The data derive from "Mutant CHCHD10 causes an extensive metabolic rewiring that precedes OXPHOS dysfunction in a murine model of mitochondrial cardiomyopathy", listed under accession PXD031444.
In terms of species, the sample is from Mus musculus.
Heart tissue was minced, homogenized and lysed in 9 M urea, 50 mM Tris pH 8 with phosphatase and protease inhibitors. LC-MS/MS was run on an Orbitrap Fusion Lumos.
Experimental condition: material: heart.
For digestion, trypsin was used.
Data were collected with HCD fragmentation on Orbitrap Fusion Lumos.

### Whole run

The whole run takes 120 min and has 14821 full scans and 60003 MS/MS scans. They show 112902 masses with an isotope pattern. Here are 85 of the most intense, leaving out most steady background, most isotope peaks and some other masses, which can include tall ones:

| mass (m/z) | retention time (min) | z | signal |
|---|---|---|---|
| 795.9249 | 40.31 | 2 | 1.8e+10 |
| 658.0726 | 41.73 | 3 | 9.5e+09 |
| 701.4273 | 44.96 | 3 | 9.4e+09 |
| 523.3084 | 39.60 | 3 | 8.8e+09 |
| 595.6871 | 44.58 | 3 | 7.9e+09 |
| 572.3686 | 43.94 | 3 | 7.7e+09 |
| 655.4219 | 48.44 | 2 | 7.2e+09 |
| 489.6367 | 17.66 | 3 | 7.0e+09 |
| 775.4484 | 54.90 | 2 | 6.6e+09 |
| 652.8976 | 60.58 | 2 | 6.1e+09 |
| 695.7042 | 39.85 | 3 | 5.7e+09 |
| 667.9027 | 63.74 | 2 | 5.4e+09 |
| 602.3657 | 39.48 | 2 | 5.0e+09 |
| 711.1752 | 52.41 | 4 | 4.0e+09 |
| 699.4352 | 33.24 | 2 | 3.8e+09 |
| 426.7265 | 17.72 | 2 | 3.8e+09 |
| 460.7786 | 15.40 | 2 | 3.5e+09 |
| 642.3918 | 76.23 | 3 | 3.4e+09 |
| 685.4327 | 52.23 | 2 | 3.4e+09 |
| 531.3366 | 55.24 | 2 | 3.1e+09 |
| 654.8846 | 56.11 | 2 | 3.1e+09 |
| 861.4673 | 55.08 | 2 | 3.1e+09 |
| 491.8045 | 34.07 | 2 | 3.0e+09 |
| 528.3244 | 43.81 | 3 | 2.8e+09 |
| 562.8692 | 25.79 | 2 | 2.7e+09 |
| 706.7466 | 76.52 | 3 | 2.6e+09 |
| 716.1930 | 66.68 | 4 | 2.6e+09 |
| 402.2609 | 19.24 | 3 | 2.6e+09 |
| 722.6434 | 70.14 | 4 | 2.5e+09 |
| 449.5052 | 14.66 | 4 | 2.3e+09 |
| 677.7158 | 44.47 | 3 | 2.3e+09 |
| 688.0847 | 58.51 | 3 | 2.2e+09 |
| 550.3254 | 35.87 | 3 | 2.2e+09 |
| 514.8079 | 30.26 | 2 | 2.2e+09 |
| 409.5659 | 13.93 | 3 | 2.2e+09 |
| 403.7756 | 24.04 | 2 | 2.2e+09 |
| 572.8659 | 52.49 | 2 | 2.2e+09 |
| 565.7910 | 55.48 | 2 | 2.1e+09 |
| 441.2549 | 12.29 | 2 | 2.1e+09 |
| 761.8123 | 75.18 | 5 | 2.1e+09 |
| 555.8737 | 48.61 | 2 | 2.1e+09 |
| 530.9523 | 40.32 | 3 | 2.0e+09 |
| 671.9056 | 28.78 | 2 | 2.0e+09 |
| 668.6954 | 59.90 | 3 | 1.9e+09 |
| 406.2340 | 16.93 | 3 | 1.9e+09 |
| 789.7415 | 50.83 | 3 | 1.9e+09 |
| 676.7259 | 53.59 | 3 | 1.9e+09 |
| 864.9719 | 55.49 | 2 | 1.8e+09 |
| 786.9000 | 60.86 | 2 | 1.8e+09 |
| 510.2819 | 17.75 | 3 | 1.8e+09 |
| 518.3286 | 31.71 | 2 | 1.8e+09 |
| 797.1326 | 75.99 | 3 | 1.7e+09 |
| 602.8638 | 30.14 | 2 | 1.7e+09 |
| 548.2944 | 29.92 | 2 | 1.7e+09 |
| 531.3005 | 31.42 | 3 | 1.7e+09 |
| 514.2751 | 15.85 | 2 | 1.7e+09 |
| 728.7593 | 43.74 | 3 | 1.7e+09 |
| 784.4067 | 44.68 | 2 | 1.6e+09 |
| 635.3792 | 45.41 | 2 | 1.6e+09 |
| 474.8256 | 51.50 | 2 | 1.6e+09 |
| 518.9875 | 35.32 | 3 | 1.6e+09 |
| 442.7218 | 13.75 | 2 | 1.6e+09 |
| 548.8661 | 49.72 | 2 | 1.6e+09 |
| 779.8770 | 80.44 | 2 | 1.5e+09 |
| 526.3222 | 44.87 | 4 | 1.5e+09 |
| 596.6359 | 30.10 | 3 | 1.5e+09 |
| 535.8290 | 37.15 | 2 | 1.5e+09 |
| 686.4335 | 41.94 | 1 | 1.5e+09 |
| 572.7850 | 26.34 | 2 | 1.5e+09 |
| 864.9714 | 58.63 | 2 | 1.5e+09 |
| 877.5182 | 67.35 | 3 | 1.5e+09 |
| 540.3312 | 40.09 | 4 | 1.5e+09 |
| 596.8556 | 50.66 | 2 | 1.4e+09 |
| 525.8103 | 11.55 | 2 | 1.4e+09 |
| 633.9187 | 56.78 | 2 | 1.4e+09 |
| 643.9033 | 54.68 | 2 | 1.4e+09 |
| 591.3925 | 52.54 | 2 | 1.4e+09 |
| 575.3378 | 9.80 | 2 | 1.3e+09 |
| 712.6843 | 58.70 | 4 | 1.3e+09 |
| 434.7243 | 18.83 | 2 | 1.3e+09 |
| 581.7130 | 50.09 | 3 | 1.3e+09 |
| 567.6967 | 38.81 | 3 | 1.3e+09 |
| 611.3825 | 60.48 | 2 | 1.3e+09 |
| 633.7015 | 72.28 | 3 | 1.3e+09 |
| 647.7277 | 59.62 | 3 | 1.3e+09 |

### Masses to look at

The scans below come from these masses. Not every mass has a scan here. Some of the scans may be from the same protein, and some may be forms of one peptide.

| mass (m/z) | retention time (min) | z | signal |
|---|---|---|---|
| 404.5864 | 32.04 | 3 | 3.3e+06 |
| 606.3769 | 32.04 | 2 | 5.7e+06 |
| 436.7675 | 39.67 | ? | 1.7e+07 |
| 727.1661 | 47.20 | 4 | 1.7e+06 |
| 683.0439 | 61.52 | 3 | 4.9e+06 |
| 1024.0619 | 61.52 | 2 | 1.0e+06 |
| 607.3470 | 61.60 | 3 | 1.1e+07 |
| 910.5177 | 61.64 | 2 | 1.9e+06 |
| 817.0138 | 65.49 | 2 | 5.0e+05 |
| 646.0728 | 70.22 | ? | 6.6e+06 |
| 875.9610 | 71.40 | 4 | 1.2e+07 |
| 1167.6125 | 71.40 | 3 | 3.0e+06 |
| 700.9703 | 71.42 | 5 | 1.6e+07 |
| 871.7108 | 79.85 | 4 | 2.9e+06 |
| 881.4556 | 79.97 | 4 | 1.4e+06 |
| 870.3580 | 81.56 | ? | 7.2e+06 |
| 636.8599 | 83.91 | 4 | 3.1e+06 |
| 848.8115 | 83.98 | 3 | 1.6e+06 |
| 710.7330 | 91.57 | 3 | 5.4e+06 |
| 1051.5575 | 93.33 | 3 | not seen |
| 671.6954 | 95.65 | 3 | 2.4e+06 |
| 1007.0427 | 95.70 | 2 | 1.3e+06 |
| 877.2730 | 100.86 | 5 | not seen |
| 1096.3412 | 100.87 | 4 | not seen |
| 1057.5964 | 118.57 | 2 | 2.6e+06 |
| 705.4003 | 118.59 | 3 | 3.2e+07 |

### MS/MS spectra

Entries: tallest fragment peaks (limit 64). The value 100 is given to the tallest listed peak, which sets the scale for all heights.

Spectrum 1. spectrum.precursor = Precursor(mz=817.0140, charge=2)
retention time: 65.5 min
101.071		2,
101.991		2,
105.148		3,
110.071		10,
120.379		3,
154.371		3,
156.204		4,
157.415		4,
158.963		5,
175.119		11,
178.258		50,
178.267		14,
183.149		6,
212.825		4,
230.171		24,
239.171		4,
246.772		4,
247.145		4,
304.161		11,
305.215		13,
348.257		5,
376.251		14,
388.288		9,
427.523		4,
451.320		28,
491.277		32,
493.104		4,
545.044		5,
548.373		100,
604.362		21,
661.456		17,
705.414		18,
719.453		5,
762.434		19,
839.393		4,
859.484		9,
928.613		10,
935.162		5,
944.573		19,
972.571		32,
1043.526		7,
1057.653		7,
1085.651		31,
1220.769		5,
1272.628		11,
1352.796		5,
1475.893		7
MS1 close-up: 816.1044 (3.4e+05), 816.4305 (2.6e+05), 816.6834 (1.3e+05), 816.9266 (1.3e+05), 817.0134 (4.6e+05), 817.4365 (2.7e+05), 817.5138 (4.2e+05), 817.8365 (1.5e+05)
Sequence: (+304.21)-ADLTGPIIPK(+304.21)
Match probability: 99%
Source protein: Tropomodulin-1 (Tmod1, P49813)
Peak labels: 451.32 [y1], 548.37 [y2], 661.46 [y3], 928.61 [y6], 376.25 [b1], 491.28 [b2], 604.36 [b3], 705.41 [b4], 762.43 [b5], 859.48 [b6], 972.57 [b7], 1085.65 [b8], 348.26 [a1], 944.57 [a7], 1057.65 [a8], 305.22 [intact tag]

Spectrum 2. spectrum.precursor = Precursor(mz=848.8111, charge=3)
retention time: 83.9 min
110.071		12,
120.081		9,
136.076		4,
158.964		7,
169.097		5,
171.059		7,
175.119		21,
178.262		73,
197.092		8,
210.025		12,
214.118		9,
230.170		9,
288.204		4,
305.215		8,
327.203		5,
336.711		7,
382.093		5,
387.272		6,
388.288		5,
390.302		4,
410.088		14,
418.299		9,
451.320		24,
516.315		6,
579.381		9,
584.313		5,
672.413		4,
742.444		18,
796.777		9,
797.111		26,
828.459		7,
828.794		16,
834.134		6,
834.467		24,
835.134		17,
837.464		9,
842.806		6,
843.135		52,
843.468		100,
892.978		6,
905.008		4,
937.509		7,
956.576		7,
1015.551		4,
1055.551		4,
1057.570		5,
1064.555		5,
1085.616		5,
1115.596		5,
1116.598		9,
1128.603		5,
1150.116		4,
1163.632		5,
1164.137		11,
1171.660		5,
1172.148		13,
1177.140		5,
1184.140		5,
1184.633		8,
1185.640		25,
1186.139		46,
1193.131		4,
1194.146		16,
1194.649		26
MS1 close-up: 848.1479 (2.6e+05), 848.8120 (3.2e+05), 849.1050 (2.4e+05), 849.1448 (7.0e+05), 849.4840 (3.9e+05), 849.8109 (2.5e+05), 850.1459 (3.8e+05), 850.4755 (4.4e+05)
Sequence: (+304.21)-ILTERGYSFVTTAEREIVR
Match probability: 90%
Source protein: Actin, aortic smooth muscle (Acta2, P62737) (or a close relative)
Peak labels: 175.12 [y1], 387.27 [y3], 516.32 [y4], 672.41 [y5], 336.71 [y5(2+)], 418.30 [b1], 1057.57 [y9-NH3], 1055.55 [y18-NH3(2+)], 956.58 [b6-H2O], 828.46 [b12-NH3(2+)], 1177.14 [b18-NH3(2+)], 390.30 [a1], 842.81 [prec-H2O(3+)], 843.14 [prec-NH3(3+)], 120.08 [immonium F], 136.08 [immonium Y], 305.22 [intact tag], 843.47 [prec-NH3(3+) iso1]

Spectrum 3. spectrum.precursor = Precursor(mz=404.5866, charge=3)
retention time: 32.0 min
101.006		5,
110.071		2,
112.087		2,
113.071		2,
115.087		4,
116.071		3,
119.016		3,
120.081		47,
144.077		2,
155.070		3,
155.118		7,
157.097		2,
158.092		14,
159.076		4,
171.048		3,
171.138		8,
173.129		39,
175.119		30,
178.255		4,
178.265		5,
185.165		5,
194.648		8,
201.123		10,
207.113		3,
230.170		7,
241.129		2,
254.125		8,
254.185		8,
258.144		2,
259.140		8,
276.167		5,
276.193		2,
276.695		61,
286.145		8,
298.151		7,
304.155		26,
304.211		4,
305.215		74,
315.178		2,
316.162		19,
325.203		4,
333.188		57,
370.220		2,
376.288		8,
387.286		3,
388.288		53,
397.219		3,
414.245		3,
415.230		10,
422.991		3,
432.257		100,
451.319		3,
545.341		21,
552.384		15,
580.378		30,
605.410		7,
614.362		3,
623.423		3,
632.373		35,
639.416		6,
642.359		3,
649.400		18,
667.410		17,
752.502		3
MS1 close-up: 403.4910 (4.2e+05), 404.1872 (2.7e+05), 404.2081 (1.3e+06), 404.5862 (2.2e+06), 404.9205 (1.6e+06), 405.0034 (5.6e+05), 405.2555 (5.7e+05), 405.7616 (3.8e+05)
Sequence: K(+304.21)FSIVGTR
Match probability: 95%
Source protein: Tropomodulin-1 (Tmod1, P49813)
Peak labels: 175.12 [y1], 276.17 [y2], 333.19 [y3], 432.26 [y4], 545.34 [y5], 632.37 [y6], 580.38 [b2], 667.41 [b3], 158.09 [y1-NH3], 259.14 [y2-NH3], 315.18 [y3-H2O], 316.16 [y3-NH3], 414.25 [y4-H2O], 415.23 [y4-NH3], 614.36 [y6-H2O], 649.40 [b3-H2O], 325.20 [b3-H2O(2+)], 552.38 [a2], 639.42 [a3], 157.10 [internal VG], 159.08 [internal GT], 173.13 [internal SI-CO], 201.12 [internal SI], 258.14 [internal VGT], 112.09 [immonium R-NH3], 120.08 [immonium F], 305.22 [intact tag]

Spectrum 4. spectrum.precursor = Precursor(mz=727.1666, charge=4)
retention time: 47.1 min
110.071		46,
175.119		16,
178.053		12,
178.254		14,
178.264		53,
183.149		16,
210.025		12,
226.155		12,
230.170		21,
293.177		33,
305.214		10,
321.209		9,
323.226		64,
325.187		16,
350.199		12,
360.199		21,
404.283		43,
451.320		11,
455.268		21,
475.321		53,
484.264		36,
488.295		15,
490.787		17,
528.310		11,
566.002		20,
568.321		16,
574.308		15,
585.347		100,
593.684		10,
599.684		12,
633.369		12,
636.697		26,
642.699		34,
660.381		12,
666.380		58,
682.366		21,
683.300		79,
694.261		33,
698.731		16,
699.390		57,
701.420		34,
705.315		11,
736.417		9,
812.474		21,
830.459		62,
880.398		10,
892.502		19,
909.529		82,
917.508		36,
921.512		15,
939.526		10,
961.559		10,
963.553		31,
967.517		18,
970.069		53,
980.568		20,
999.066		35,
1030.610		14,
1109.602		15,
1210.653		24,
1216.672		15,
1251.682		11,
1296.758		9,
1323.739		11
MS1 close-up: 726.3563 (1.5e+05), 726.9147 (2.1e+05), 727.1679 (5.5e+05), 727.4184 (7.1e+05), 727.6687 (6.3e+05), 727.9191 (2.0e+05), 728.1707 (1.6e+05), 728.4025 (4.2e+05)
Sequence: (+304.21)-VAPEEHPTLLTEAPLNPK(+304.21)ANR
Match probability: 90%
Source protein: Actin, aortic smooth muscle (Acta2, P62737) (or a close relative)
Peak labels: 175.12 [y1], 360.20 [y3], 970.07 [y15(2+)], 1251.68 [y20(2+)], 404.28 [b1], 475.32 [b2], 701.42 [b4], 830.46 [b5], 967.52 [b6], 484.26 [b6(2+)], 961.56 [y15-NH3(2+)], 574.31 [b8-H2O(2+)], 939.53 [a6], 325.19 [internal PLN], 110.07 [immonium H], 305.21 [intact tag]

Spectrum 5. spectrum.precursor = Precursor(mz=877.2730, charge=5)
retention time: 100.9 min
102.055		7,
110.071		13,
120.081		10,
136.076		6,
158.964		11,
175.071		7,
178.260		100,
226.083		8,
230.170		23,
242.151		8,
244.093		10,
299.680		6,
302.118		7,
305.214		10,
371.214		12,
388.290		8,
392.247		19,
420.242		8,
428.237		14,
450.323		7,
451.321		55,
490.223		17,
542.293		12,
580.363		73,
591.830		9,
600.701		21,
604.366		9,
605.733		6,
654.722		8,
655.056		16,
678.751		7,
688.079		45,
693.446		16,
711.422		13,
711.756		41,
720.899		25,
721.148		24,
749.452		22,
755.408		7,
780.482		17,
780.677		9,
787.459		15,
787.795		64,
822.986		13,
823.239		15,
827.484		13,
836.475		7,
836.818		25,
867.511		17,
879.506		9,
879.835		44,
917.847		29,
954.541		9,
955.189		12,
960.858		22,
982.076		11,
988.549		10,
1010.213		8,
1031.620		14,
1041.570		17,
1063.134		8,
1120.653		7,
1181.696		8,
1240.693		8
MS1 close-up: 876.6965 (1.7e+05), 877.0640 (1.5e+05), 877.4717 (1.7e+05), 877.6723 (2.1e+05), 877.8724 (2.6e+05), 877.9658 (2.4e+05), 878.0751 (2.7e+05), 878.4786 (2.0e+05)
Sequence: (+304.21)-DIK(+304.21)EK(+304.21)LC(+57.02)YVALDFENEM(+15.99)ATAASSSSLEK(+304.21)
Match probability: 99%
Source protein: Actin, aortic smooth muscle (Acta2, P62737) (or a close relative)
Peak labels: 451.32 [y1], 580.36 [y2], 693.45 [y3], 780.48 [y4], 867.51 [y5], 954.54 [y6], 1041.57 [y7], 420.24 [b1], 600.70 [b7(3+)], 982.08 [b8(2+)], 655.06 [b8(3+)], 1031.62 [b9(2+)], 688.08 [b9(3+)], 711.76 [b10(3+)], 749.45 [b11(3+)], 787.80 [b12(3+)], 836.82 [b13(3+)], 879.84 [b14(3+)], 917.85 [b15(3+)], 960.86 [b16(3+)], 392.25 [a1], 175.07 [internal SS], 226.08 [internal EN-H2O], 244.09 [internal EN], 102.06 [immonium E], 120.08 [immonium F], 136.08 [immonium Y], 305.21 [intact tag]

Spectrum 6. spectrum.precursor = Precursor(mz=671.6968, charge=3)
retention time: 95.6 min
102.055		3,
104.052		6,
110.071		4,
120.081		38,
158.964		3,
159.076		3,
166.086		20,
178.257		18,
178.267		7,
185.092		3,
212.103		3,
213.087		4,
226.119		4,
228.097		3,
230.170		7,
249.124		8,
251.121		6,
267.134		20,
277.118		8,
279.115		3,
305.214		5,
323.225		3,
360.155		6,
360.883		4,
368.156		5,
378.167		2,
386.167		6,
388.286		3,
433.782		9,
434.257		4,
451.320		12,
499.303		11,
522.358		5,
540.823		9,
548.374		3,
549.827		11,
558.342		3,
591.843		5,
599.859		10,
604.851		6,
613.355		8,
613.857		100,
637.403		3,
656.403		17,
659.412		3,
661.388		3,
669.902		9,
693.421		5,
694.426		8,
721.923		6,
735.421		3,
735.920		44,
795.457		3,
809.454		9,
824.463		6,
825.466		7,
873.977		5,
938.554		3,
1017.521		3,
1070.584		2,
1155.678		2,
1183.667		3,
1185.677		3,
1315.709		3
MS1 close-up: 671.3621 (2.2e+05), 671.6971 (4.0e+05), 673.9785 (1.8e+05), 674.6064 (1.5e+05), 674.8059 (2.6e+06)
Sequence: (+304.21)-EK(+304.21)MTQIMFETF
Match probability: 99%
Source protein: Actin, aortic smooth muscle (Acta2, P62737) (or a close relative)
Peak labels: 166.09 [y1], 267.13 [y2], 434.26 [b1], 433.78 [b2(2+)], 499.30 [b3(2+)], 549.83 [b4(2+)], 613.86 [b5(2+)], 735.92 [b7(2+)], 809.45 [b8(2+)], 873.98 [b9(2+)], 249.12 [y2-H2O], 378.17 [y3-H2O], 540.82 [b4-H2O(2+)], 604.85 [b5-H2O(2+)], 661.39 [b6-H2O(2+)], 251.12 [internal MF-CO], 277.12 [internal FE], 279.12 [internal MF], 102.06 [immonium E], 104.05 [immonium M], 120.08 [immonium F], 305.21 [intact tag]

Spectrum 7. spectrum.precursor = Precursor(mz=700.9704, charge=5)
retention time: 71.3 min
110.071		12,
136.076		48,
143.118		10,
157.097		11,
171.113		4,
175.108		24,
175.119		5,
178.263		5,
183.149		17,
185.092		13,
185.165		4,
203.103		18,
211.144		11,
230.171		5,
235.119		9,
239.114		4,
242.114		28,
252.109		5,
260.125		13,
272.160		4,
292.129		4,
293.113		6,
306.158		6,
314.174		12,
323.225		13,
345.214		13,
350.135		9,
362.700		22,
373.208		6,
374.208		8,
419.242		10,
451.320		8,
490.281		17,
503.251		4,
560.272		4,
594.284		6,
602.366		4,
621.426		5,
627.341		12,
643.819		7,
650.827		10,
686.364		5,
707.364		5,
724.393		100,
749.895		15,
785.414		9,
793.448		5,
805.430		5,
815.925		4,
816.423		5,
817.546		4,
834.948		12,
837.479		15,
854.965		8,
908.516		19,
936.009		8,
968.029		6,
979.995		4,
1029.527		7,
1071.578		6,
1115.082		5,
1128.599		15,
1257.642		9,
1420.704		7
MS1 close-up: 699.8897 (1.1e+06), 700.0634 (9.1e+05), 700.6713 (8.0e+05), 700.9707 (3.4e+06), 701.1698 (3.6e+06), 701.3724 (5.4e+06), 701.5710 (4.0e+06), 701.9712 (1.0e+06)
Sequence: (+304.21)-TTGIVLDSGDGVTHNVPIYEGYALPHAIMR
Match probability: 90%
Source protein: Actin, aortic smooth muscle (Acta2, P62737) (or a close relative)
Peak labels: 175.12 [y1], 306.16 [y2], 419.24 [y3], 490.28 [y4], 627.34 [y5], 314.17 [y5(2+)], 724.39 [y6], 362.70 [y6(2+)], 837.48 [y7], 908.52 [y8], 1071.58 [y9], 1128.60 [y10], 1257.64 [y11], 1420.70 [y12], 815.93 [y14(2+)], 707.36 [y6-NH3], 143.12 [internal GI-CO], 157.10 [internal GV], 171.11 [internal GI], 183.15 [internal PI-CO], 211.14 [internal PI], 235.12 [internal PH], 239.11 [internal TH], 252.11 [internal HN], 272.16 [internal TGI], 292.13 [internal GYA], 293.11 [internal YE], 350.14 [internal YEG], 374.21 [internal PIY], 503.25 [internal PIYE], 560.27 [internal PIYEG], 110.07 [immonium H], 136.08 [immonium Y], 816.42 [y14(2+) iso1]

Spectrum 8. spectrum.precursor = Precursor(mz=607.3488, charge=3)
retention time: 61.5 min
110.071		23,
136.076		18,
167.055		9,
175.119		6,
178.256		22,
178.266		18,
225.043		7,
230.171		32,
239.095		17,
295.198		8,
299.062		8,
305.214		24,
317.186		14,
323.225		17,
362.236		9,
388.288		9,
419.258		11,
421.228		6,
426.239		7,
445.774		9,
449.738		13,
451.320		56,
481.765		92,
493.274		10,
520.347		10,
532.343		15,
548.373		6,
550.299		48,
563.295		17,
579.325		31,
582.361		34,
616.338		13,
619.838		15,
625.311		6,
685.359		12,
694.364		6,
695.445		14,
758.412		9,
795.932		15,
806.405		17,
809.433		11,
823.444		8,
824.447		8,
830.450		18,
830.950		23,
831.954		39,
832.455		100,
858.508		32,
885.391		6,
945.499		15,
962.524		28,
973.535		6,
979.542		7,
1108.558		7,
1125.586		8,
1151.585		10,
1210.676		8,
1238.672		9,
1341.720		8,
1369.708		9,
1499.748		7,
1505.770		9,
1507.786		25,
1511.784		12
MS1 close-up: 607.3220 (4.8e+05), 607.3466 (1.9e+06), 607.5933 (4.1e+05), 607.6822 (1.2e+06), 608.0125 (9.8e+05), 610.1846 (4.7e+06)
Sequence: (+304.21)-GRDLTDYLMK(+304.21)
Match probability: 99%
Source protein: Actin, aortic smooth muscle (Acta2, P62737) (or a close relative)
Peak labels: 451.32 [y1], 582.36 [y2], 695.45 [y3], 858.51 [y4], 973.54 [y5], 362.24 [b1], 317.19 [b3(2+)], 962.52 [b6], 481.77 [b6(2+)], 1125.59 [b7], 563.30 [b7(2+)], 1238.67 [b8], 619.84 [b8(2+)], 1369.71 [b9], 685.36 [b9(2+)], 616.34 [b3-NH3], 945.50 [b6-NH3], 1108.56 [b7-NH3], 1210.68 [a8], 1341.72 [a9], 136.08 [immonium Y], 305.21 [intact tag]

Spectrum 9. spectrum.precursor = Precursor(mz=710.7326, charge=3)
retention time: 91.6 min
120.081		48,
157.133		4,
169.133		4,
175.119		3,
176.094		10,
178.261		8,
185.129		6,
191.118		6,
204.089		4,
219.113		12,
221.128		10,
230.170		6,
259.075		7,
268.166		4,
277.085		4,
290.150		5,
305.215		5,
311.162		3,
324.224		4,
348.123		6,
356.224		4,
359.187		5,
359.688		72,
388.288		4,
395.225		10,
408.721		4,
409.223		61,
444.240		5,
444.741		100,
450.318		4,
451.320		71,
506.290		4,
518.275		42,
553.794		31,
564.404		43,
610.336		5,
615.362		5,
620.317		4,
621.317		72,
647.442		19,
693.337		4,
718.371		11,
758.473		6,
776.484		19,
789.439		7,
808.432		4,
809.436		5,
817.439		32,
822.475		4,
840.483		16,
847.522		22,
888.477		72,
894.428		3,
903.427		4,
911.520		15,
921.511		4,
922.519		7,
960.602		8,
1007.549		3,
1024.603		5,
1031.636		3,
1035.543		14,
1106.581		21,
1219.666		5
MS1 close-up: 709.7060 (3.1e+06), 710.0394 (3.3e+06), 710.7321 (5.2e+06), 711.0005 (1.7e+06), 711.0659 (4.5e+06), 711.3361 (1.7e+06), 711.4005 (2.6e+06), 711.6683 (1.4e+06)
Sequence: (+304.21)-SNDPVAFALAEM(+15.99)LK(+304.21)
Match probability: 99%
Source protein: Tropomodulin-1 (Tmod1, P49813)
Peak labels: 451.32 [y1], 564.40 [y2], 356.22 [y3(2+)], 840.48 [y4], 911.52 [y5], 1024.60 [y6], 506.29 [b2], 621.32 [b3], 718.37 [b4], 817.44 [b5], 888.48 [b6], 1035.54 [b7], 1106.58 [b8], 1219.67 [b9], 647.44 [y3-CH4SO], 324.22 [y3-CH4SO(2+)], 776.48 [y4-CH4SO], 822.48 [y4-H2O], 847.52 [y5-CH4SO], 960.60 [y6-CH4SO], 1031.64 [y7-CH4SO], 789.44 [a5], 1007.55 [a7], 157.13 [internal AL-CO], 185.13 [internal AL], 191.12 [internal AF-CO], 219.11 [internal AF], 259.08 [internal EM(+15.99)-H2O], 268.17 [internal PVA], 277.09 [internal EM(+15.99)], 290.15 [internal AFA], 348.12 [internal AEM(+15.99)], 120.08 [immonium F], 305.22 [intact tag]

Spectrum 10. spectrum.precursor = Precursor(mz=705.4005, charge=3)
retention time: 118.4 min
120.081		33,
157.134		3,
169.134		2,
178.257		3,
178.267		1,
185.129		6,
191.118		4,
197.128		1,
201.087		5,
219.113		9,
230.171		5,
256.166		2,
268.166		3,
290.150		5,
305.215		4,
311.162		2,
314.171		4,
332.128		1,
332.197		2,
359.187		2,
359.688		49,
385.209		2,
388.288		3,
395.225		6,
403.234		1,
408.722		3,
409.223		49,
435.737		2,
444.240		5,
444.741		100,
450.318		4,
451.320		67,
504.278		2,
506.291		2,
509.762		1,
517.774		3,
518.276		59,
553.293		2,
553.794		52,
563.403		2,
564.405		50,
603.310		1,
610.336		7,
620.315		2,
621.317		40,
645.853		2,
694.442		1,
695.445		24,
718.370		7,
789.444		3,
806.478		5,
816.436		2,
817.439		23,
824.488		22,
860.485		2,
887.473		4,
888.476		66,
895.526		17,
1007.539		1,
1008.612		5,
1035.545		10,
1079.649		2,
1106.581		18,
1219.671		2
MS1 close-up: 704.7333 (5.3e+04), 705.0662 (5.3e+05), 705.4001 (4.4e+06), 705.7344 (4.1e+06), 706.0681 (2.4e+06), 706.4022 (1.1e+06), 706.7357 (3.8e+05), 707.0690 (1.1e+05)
Compared with scan 9, the neutral mass is about 16.00 Da lighter. Recurring here: scan 9's b4, b5, b6, b7, b8, b9, y1 and y2. Moved by the same mass: scan 9's y4 to 824.49, y5 to 895.53, y6 to 1008.61.
Sequence: (+304.21)-SNDPVAFALAEMLK(+304.21)
Match probability: 99%
Source protein: Tropomodulin-1 (Tmod1, P49813)
Peak labels: 451.32 [y1], 564.41 [y2], 695.45 [y3], 824.49 [y4], 895.53 [y5], 1008.61 [y6], 1079.65 [y7], 506.29 [b2], 621.32 [b3], 718.37 [b4], 817.44 [b5], 888.48 [b6], 1035.55 [b7], 1106.58 [b8], 1219.67 [b9], 806.48 [y4-H2O], 603.31 [b3-H2O], 789.44 [a5], 860.49 [a6], 157.13 [internal AL-CO], 169.13 [internal PV-CO], 185.13 [internal AL], 191.12 [internal AF-CO], 197.13 [internal PV], 201.09 [internal AE], 219.11 [internal AF], 256.17 [internal ALA], 268.17 [internal PVA], 290.15 [internal AFA], 314.17 [internal LAE], 332.13 [internal AEM], 332.20 [internal FAL], 385.21 [internal ALAE], 403.23 [internal AFAL], 120.08 [immonium F], 305.22 [intact tag]

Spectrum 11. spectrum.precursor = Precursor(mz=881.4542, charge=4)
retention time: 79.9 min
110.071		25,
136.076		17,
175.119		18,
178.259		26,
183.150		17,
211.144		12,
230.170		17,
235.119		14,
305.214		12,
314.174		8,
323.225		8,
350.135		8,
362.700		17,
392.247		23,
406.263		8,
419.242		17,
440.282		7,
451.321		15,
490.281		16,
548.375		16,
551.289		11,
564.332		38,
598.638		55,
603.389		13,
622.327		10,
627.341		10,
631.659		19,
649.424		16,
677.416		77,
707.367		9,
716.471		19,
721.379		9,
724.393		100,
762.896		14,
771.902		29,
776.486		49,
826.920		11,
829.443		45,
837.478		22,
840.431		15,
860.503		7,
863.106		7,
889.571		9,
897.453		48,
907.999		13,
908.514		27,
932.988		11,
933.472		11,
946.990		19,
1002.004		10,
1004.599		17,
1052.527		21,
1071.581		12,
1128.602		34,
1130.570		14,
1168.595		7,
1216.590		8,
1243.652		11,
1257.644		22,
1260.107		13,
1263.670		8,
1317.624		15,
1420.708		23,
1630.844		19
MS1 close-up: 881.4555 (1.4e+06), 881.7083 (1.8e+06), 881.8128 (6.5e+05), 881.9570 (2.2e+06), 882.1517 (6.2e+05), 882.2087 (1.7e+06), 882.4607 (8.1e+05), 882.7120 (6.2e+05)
Sequence: no peptide assigned

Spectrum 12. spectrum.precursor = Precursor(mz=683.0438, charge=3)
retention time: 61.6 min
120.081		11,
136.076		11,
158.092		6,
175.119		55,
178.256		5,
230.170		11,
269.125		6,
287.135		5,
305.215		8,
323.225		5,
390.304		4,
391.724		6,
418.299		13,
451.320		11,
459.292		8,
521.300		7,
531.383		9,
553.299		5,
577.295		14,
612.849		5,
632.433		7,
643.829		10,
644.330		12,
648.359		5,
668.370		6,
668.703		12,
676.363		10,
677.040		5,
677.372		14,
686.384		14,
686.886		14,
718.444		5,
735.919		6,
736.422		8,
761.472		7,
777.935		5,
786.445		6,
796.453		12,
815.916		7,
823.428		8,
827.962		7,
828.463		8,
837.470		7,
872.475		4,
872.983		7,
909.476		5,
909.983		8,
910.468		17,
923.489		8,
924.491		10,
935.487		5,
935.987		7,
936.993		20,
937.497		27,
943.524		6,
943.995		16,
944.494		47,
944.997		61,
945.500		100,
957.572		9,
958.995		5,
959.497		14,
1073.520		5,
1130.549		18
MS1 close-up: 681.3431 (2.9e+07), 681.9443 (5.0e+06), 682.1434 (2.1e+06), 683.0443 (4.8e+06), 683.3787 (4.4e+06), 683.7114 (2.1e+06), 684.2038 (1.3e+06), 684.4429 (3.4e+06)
Sequence: (+304.21)-ILTERGYSFVTTAER
Match probability: 99%
Source protein: Actin, aortic smooth muscle (Acta2, P62737) (or a close relative)
Peak labels: 175.12 [y1], 577.30 [y5], 676.36 [y6], 823.43 [y7], 910.47 [y8], 1073.52 [y9], 1130.55 [y10], 643.83 [y11(2+)], 418.30 [b1], 531.38 [b2], 632.43 [b3], 761.47 [b4], 459.29 [b5(2+)], 612.85 [b8(2+)], 686.38 [b9(2+)], 735.92 [b10(2+)], 786.45 [b11(2+)], 872.48 [b13(2+)], 158.09 [y1-NH3], 287.14 [y2-NH3], 957.57 [b6-NH3], 777.94 [b11-NH3(2+)], 827.96 [b12-H2O(2+)], 390.30 [a1], 677.04 [prec-H2O(3+)], 677.37 [prec-NH3(3+)], 120.08 [immonium F], 136.08 [immonium Y], 305.22 [intact tag], 644.33 [y11(2+) iso1], 686.89 [b9(2+) iso1], 736.42 [b10(2+) iso1], 828.46 [b12-H2O(2+) iso1], 872.98 [b13(2+) iso1]

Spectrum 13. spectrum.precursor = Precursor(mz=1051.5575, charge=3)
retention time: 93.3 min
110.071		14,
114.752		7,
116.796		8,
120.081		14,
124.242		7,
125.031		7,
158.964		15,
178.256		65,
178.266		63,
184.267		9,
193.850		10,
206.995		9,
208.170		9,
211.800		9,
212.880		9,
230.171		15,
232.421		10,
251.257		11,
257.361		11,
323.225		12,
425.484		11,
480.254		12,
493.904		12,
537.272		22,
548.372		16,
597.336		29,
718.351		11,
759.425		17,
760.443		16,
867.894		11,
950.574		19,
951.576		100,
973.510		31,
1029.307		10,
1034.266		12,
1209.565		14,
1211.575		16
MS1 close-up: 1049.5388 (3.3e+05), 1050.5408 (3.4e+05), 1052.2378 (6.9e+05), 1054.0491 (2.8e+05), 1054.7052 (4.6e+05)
Sequence: unidentified

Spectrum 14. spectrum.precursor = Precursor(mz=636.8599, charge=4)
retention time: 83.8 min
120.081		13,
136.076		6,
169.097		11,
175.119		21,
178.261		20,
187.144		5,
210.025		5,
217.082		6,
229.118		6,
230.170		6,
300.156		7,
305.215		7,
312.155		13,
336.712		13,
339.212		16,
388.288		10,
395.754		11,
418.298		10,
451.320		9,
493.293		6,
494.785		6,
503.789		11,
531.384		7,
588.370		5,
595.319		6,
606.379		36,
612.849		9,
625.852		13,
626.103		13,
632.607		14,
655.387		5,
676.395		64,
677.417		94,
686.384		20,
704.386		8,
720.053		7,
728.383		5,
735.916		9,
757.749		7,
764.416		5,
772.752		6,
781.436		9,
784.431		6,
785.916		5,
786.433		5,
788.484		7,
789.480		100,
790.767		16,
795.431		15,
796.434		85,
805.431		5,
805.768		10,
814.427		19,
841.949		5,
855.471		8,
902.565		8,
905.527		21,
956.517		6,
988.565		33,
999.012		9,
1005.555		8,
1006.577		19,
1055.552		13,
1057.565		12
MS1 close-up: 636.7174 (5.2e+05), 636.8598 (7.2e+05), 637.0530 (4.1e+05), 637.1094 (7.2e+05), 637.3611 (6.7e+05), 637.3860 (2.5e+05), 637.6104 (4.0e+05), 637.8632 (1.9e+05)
Same neutral mass as scan 2, at another charge and at about the same time. The peaks in common include scan 2's b1, y1 and y5(2+).
Sequence: (+304.21)-ILTERGYSFVTTAEREIVR
Match probability: 99%
Source protein: Actin, aortic smooth muscle (Acta2, P62737) (or a close relative)
Peak labels: 175.12 [y1], 336.71 [y5(2+)], 704.39 [y12(2+)], 785.92 [y13(2+)], 814.43 [y14(2+)], 595.32 [y15(3+)], 418.30 [b1], 531.38 [b2], 612.85 [b8(2+)], 686.38 [b9(2+)], 735.92 [b10(2+)], 786.43 [b11(2+)], 720.05 [b16(3+)], 757.75 [b17(3+)], 790.77 [b18(3+)], 655.39 [y5-NH3], 784.43 [y6-NH3], 855.47 [y7-NH3], 956.52 [y8-NH3], 1057.57 [y9-NH3], 999.01 [y17-NH3(2+)], 1055.55 [y18-NH3(2+)], 632.61 [prec-NH3(4+)], 120.08 [immonium F], 136.08 [immonium Y], 305.22 [intact tag]

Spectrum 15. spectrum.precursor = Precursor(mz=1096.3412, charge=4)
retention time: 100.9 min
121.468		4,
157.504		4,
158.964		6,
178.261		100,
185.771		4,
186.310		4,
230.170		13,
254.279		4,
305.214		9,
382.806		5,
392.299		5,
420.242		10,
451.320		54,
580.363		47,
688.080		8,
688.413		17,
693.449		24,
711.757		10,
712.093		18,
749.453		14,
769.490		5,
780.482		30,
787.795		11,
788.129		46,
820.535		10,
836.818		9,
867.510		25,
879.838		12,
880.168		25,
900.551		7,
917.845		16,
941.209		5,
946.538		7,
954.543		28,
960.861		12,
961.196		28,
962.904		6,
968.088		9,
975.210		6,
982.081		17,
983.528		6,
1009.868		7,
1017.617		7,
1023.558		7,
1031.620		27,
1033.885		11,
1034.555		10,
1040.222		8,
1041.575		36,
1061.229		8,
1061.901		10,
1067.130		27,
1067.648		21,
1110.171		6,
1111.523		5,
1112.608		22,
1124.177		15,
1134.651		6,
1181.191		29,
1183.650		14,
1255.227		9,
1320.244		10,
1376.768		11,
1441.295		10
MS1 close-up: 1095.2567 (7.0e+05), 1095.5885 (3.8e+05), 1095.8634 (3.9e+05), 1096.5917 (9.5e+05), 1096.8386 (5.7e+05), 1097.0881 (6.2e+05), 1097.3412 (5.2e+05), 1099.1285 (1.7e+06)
The same neutral mass as scan 5, in a different charge state and at about the same time. Shared peaks include that scan's b16(3+), y1, y2, y3, y4, y5, y6 and y7.
Sequence: (+304.21)-DIK(+304.21)EK(+304.21)LC(+57.02)YVALDFENEM(+15.99)ATAASSSSLEK(+304.21)
Match probability: 99%
Source protein: Actin, aortic smooth muscle (Acta2, P62737) (or a close relative)
Peak labels: 451.32 [y1], 580.36 [y2], 693.45 [y3], 780.48 [y4], 867.51 [y5], 954.54 [y6], 1041.58 [y7], 1112.61 [y8], 1183.65 [y9], 420.24 [b1], 820.54 [b6(2+)], 900.55 [b7(2+)], 982.08 [b8(2+)], 1031.62 [b9(2+)], 688.08 [b9(3+)], 1067.13 [b10(2+)], 711.76 [b10(3+)], 749.45 [b11(3+)], 1181.19 [b12(2+)], 787.80 [b12(3+)], 836.82 [b13(3+)], 879.84 [b14(3+)], 917.85 [b15(3+)], 960.86 [b16(3+)], 1009.87 [b17(3+)], 1023.56 [y7-H2O], 305.21 [intact tag], 688.41 [b9(3+) iso1], 712.09 [b10(3+) iso1], 880.17 [b14(3+) iso1], 961.20 [b16(3+) iso1]

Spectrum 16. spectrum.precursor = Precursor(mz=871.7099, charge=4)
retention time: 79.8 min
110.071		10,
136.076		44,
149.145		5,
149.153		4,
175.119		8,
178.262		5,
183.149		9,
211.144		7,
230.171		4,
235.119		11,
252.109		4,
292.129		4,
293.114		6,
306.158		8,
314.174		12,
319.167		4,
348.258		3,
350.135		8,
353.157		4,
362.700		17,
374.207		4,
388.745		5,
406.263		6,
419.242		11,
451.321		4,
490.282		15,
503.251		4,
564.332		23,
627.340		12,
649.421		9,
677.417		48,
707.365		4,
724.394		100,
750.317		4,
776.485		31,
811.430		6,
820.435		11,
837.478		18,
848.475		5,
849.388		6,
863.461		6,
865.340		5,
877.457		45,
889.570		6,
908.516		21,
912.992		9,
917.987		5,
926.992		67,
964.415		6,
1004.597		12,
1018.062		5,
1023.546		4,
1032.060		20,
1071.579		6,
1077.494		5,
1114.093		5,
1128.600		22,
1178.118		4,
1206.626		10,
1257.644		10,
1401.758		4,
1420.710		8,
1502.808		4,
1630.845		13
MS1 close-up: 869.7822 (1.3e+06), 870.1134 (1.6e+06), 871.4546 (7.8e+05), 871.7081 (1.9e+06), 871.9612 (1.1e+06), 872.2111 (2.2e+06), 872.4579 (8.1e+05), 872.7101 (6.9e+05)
Sequence: (+304.21)-TTGIVLDSGDGVTHN(-17.03)VPIYEGYALPHAIMR
Match probability: 35%
Source protein: Actin, aortic smooth muscle (Acta2, P62737) (or a close relative), if the peptide is right
Peak labels: 175.12 [y1], 306.16 [y2], 419.24 [y3], 490.28 [y4], 627.34 [y5], 314.17 [y5(2+)], 724.39 [y6], 362.70 [y6(2+)], 837.48 [y7], 908.52 [y8], 1071.58 [y9], 1128.60 [y10], 1257.64 [y11], 1420.71 [y12], 1630.85 [y14], 406.26 [b1], 564.33 [b3], 677.42 [b4], 776.49 [b5], 889.57 [b6], 1004.60 [b7], 1114.09 [b19(2+)], 707.37 [y6-NH3], 1401.76 [b12-H2O], 1502.81 [b13-H2O], 1023.55 [b18-H2O(2+)], 649.42 [a4], 183.15 [internal PI-CO], 211.14 [internal PI], 235.12 [internal PH], 292.13 [internal GYA], 293.11 [internal YE], 350.14 [internal YEG], 374.21 [internal PIY], 503.25 [internal PIYE], 110.07 [immonium H], 136.08 [immonium Y]

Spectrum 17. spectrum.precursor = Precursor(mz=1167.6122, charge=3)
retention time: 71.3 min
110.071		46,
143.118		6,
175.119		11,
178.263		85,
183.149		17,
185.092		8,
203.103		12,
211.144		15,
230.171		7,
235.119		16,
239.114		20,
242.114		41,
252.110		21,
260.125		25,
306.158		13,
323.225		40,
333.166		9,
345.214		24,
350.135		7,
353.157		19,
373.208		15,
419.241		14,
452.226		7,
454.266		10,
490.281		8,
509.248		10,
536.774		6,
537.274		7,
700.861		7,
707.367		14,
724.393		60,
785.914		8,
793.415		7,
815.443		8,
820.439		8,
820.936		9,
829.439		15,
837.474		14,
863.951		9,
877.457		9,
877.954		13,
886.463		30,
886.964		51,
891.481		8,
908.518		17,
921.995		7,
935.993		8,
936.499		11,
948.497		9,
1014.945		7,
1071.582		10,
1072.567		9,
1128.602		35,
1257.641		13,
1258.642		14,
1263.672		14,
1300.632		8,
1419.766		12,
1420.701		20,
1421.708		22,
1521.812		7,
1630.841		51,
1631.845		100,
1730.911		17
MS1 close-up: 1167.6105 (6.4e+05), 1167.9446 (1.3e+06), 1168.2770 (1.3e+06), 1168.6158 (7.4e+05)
The same neutral mass as scan 7, at another charge and at about the same time. Recurring here: scan 7's y4, y6, y7, y8, y9, y10, y11 and y12.
Sequence: (+304.21)-TTGIVLDSGDGVTHNVPIYEGYALPHAIMR
Match probability: 99%
Source protein: Actin, aortic smooth muscle (Acta2, P62737) (or a close relative)
Peak labels: 175.12 [y1], 306.16 [y2], 419.24 [y3], 490.28 [y4], 724.39 [y6], 837.47 [y7], 908.52 [y8], 1071.58 [y9], 1128.60 [y10], 1257.64 [y11], 1420.70 [y12], 1630.84 [y14], 1263.67 [b10], 1419.77 [b12], 829.44 [b14(2+)], 886.46 [b15(2+)], 935.99 [b16(2+)], 707.37 [y6-NH3], 820.44 [y7-NH3], 891.48 [y8-NH3], 877.46 [b15-H2O(2+)], 877.95 [b15-NH3(2+)], 350.14 [internal YEG], 353.16 [internal THN], 452.23 [internal VTHN], 110.07 [immonium H], 886.96 [b15(2+) iso1], 936.50 [b16(2+) iso1], 1258.64 [y11 iso1], 1421.71 [y12 iso1], 1631.85 [y14 iso1]

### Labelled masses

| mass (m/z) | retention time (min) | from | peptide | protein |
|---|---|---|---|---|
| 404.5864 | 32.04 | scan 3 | K(+304.21)FSIVGTR | Tmod1 |
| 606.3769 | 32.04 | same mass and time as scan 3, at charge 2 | K(+304.21)FSIVGTR | Tmod1 |
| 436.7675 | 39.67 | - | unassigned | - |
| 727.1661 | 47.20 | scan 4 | (+304.21)-VAPEEHPTLLTEAPLNPK(+304.21)ANR | Acta2 (or a close relative) |
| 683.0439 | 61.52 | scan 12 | (+304.21)-ILTERGYSFVTTAER | Acta2 (or a close relative) |
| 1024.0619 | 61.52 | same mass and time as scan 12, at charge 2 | (+304.21)-ILTERGYSFVTTAER | Acta2 (or a close relative) |
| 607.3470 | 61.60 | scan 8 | (+304.21)-GRDLTDYLMK(+304.21) | Acta2 (or a close relative) |
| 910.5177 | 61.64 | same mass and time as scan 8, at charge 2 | (+304.21)-GRDLTDYLMK(+304.21) | Acta2 (or a close relative) |
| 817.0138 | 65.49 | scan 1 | (+304.21)-ADLTGPIIPK(+304.21) | Tmod1 |
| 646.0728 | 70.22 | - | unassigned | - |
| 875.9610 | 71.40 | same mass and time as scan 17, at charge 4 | (+304.21)-TTGIVLDSGDGVTHNVPIYEGYALPHAIMR | Acta2 (or a close relative) |
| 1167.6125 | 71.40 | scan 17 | (+304.21)-TTGIVLDSGDGVTHNVPIYEGYALPHAIMR | Acta2 (or a close relative) |
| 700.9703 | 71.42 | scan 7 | (+304.21)-TTGIVLDSGDGVTHNVPIYEGYALPHAIMR | Acta2 (or a close relative) |
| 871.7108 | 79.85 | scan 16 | (+304.21)-TTGIVLDSGDGVTHN(-17.03)VPIYEGYALPHAIMR (only a guess) | Acta2 (or a close relative), if the peptide is right |
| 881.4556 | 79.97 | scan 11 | unassigned | - |
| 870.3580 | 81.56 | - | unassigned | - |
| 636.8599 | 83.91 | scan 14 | (+304.21)-ILTERGYSFVTTAEREIVR | Acta2 (or a close relative) |
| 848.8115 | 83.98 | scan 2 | (+304.21)-ILTERGYSFVTTAEREIVR | Acta2 (or a close relative) |
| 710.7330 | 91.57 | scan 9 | (+304.21)-SNDPVAFALAEM(+15.99)LK(+304.21) | Tmod1 |
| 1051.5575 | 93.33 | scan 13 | unassigned | - |
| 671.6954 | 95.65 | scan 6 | (+304.21)-EK(+304.21)MTQIMFETF | Acta2 (or a close relative) |
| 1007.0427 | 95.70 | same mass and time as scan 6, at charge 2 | (+304.21)-EK(+304.21)MTQIMFETF | Acta2 (or a close relative) |
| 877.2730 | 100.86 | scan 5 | (+304.21)-DIK(+304.21)EK(+304.21)LC(+57.02)YVALDFENEM(+15.99)ATAASSSSLEK(+304.21) | Acta2 (or a close relative) |
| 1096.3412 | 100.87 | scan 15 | (+304.21)-DIK(+304.21)EK(+304.21)LC(+57.02)YVALDFENEM(+15.99)ATAASSSSLEK(+304.21) | Acta2 (or a close relative) |
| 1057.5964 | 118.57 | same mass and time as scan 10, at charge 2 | (+304.21)-SNDPVAFALAEMLK(+304.21) | Tmod1 |
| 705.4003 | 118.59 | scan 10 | (+304.21)-SNDPVAFALAEMLK(+304.21) | Tmod1 |

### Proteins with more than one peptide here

- Scans 1, 3, 9 and 10: 3 peptides of Tropomodulin-1 (Tmod1, P49813). These scans cover residues 228-249 and 345-354 of its 359 residues.
- Scans 2, 4, 5, 6, 7, 8, 12, 14, 15 and 17: 7 peptides of Actin, aortic smooth muscle (Acta2, P62737). These scans cover residues 98-129, 150-179 and 184-240 of its 377 residues. Each could also come from a close relative. Scan 16 may belong here too.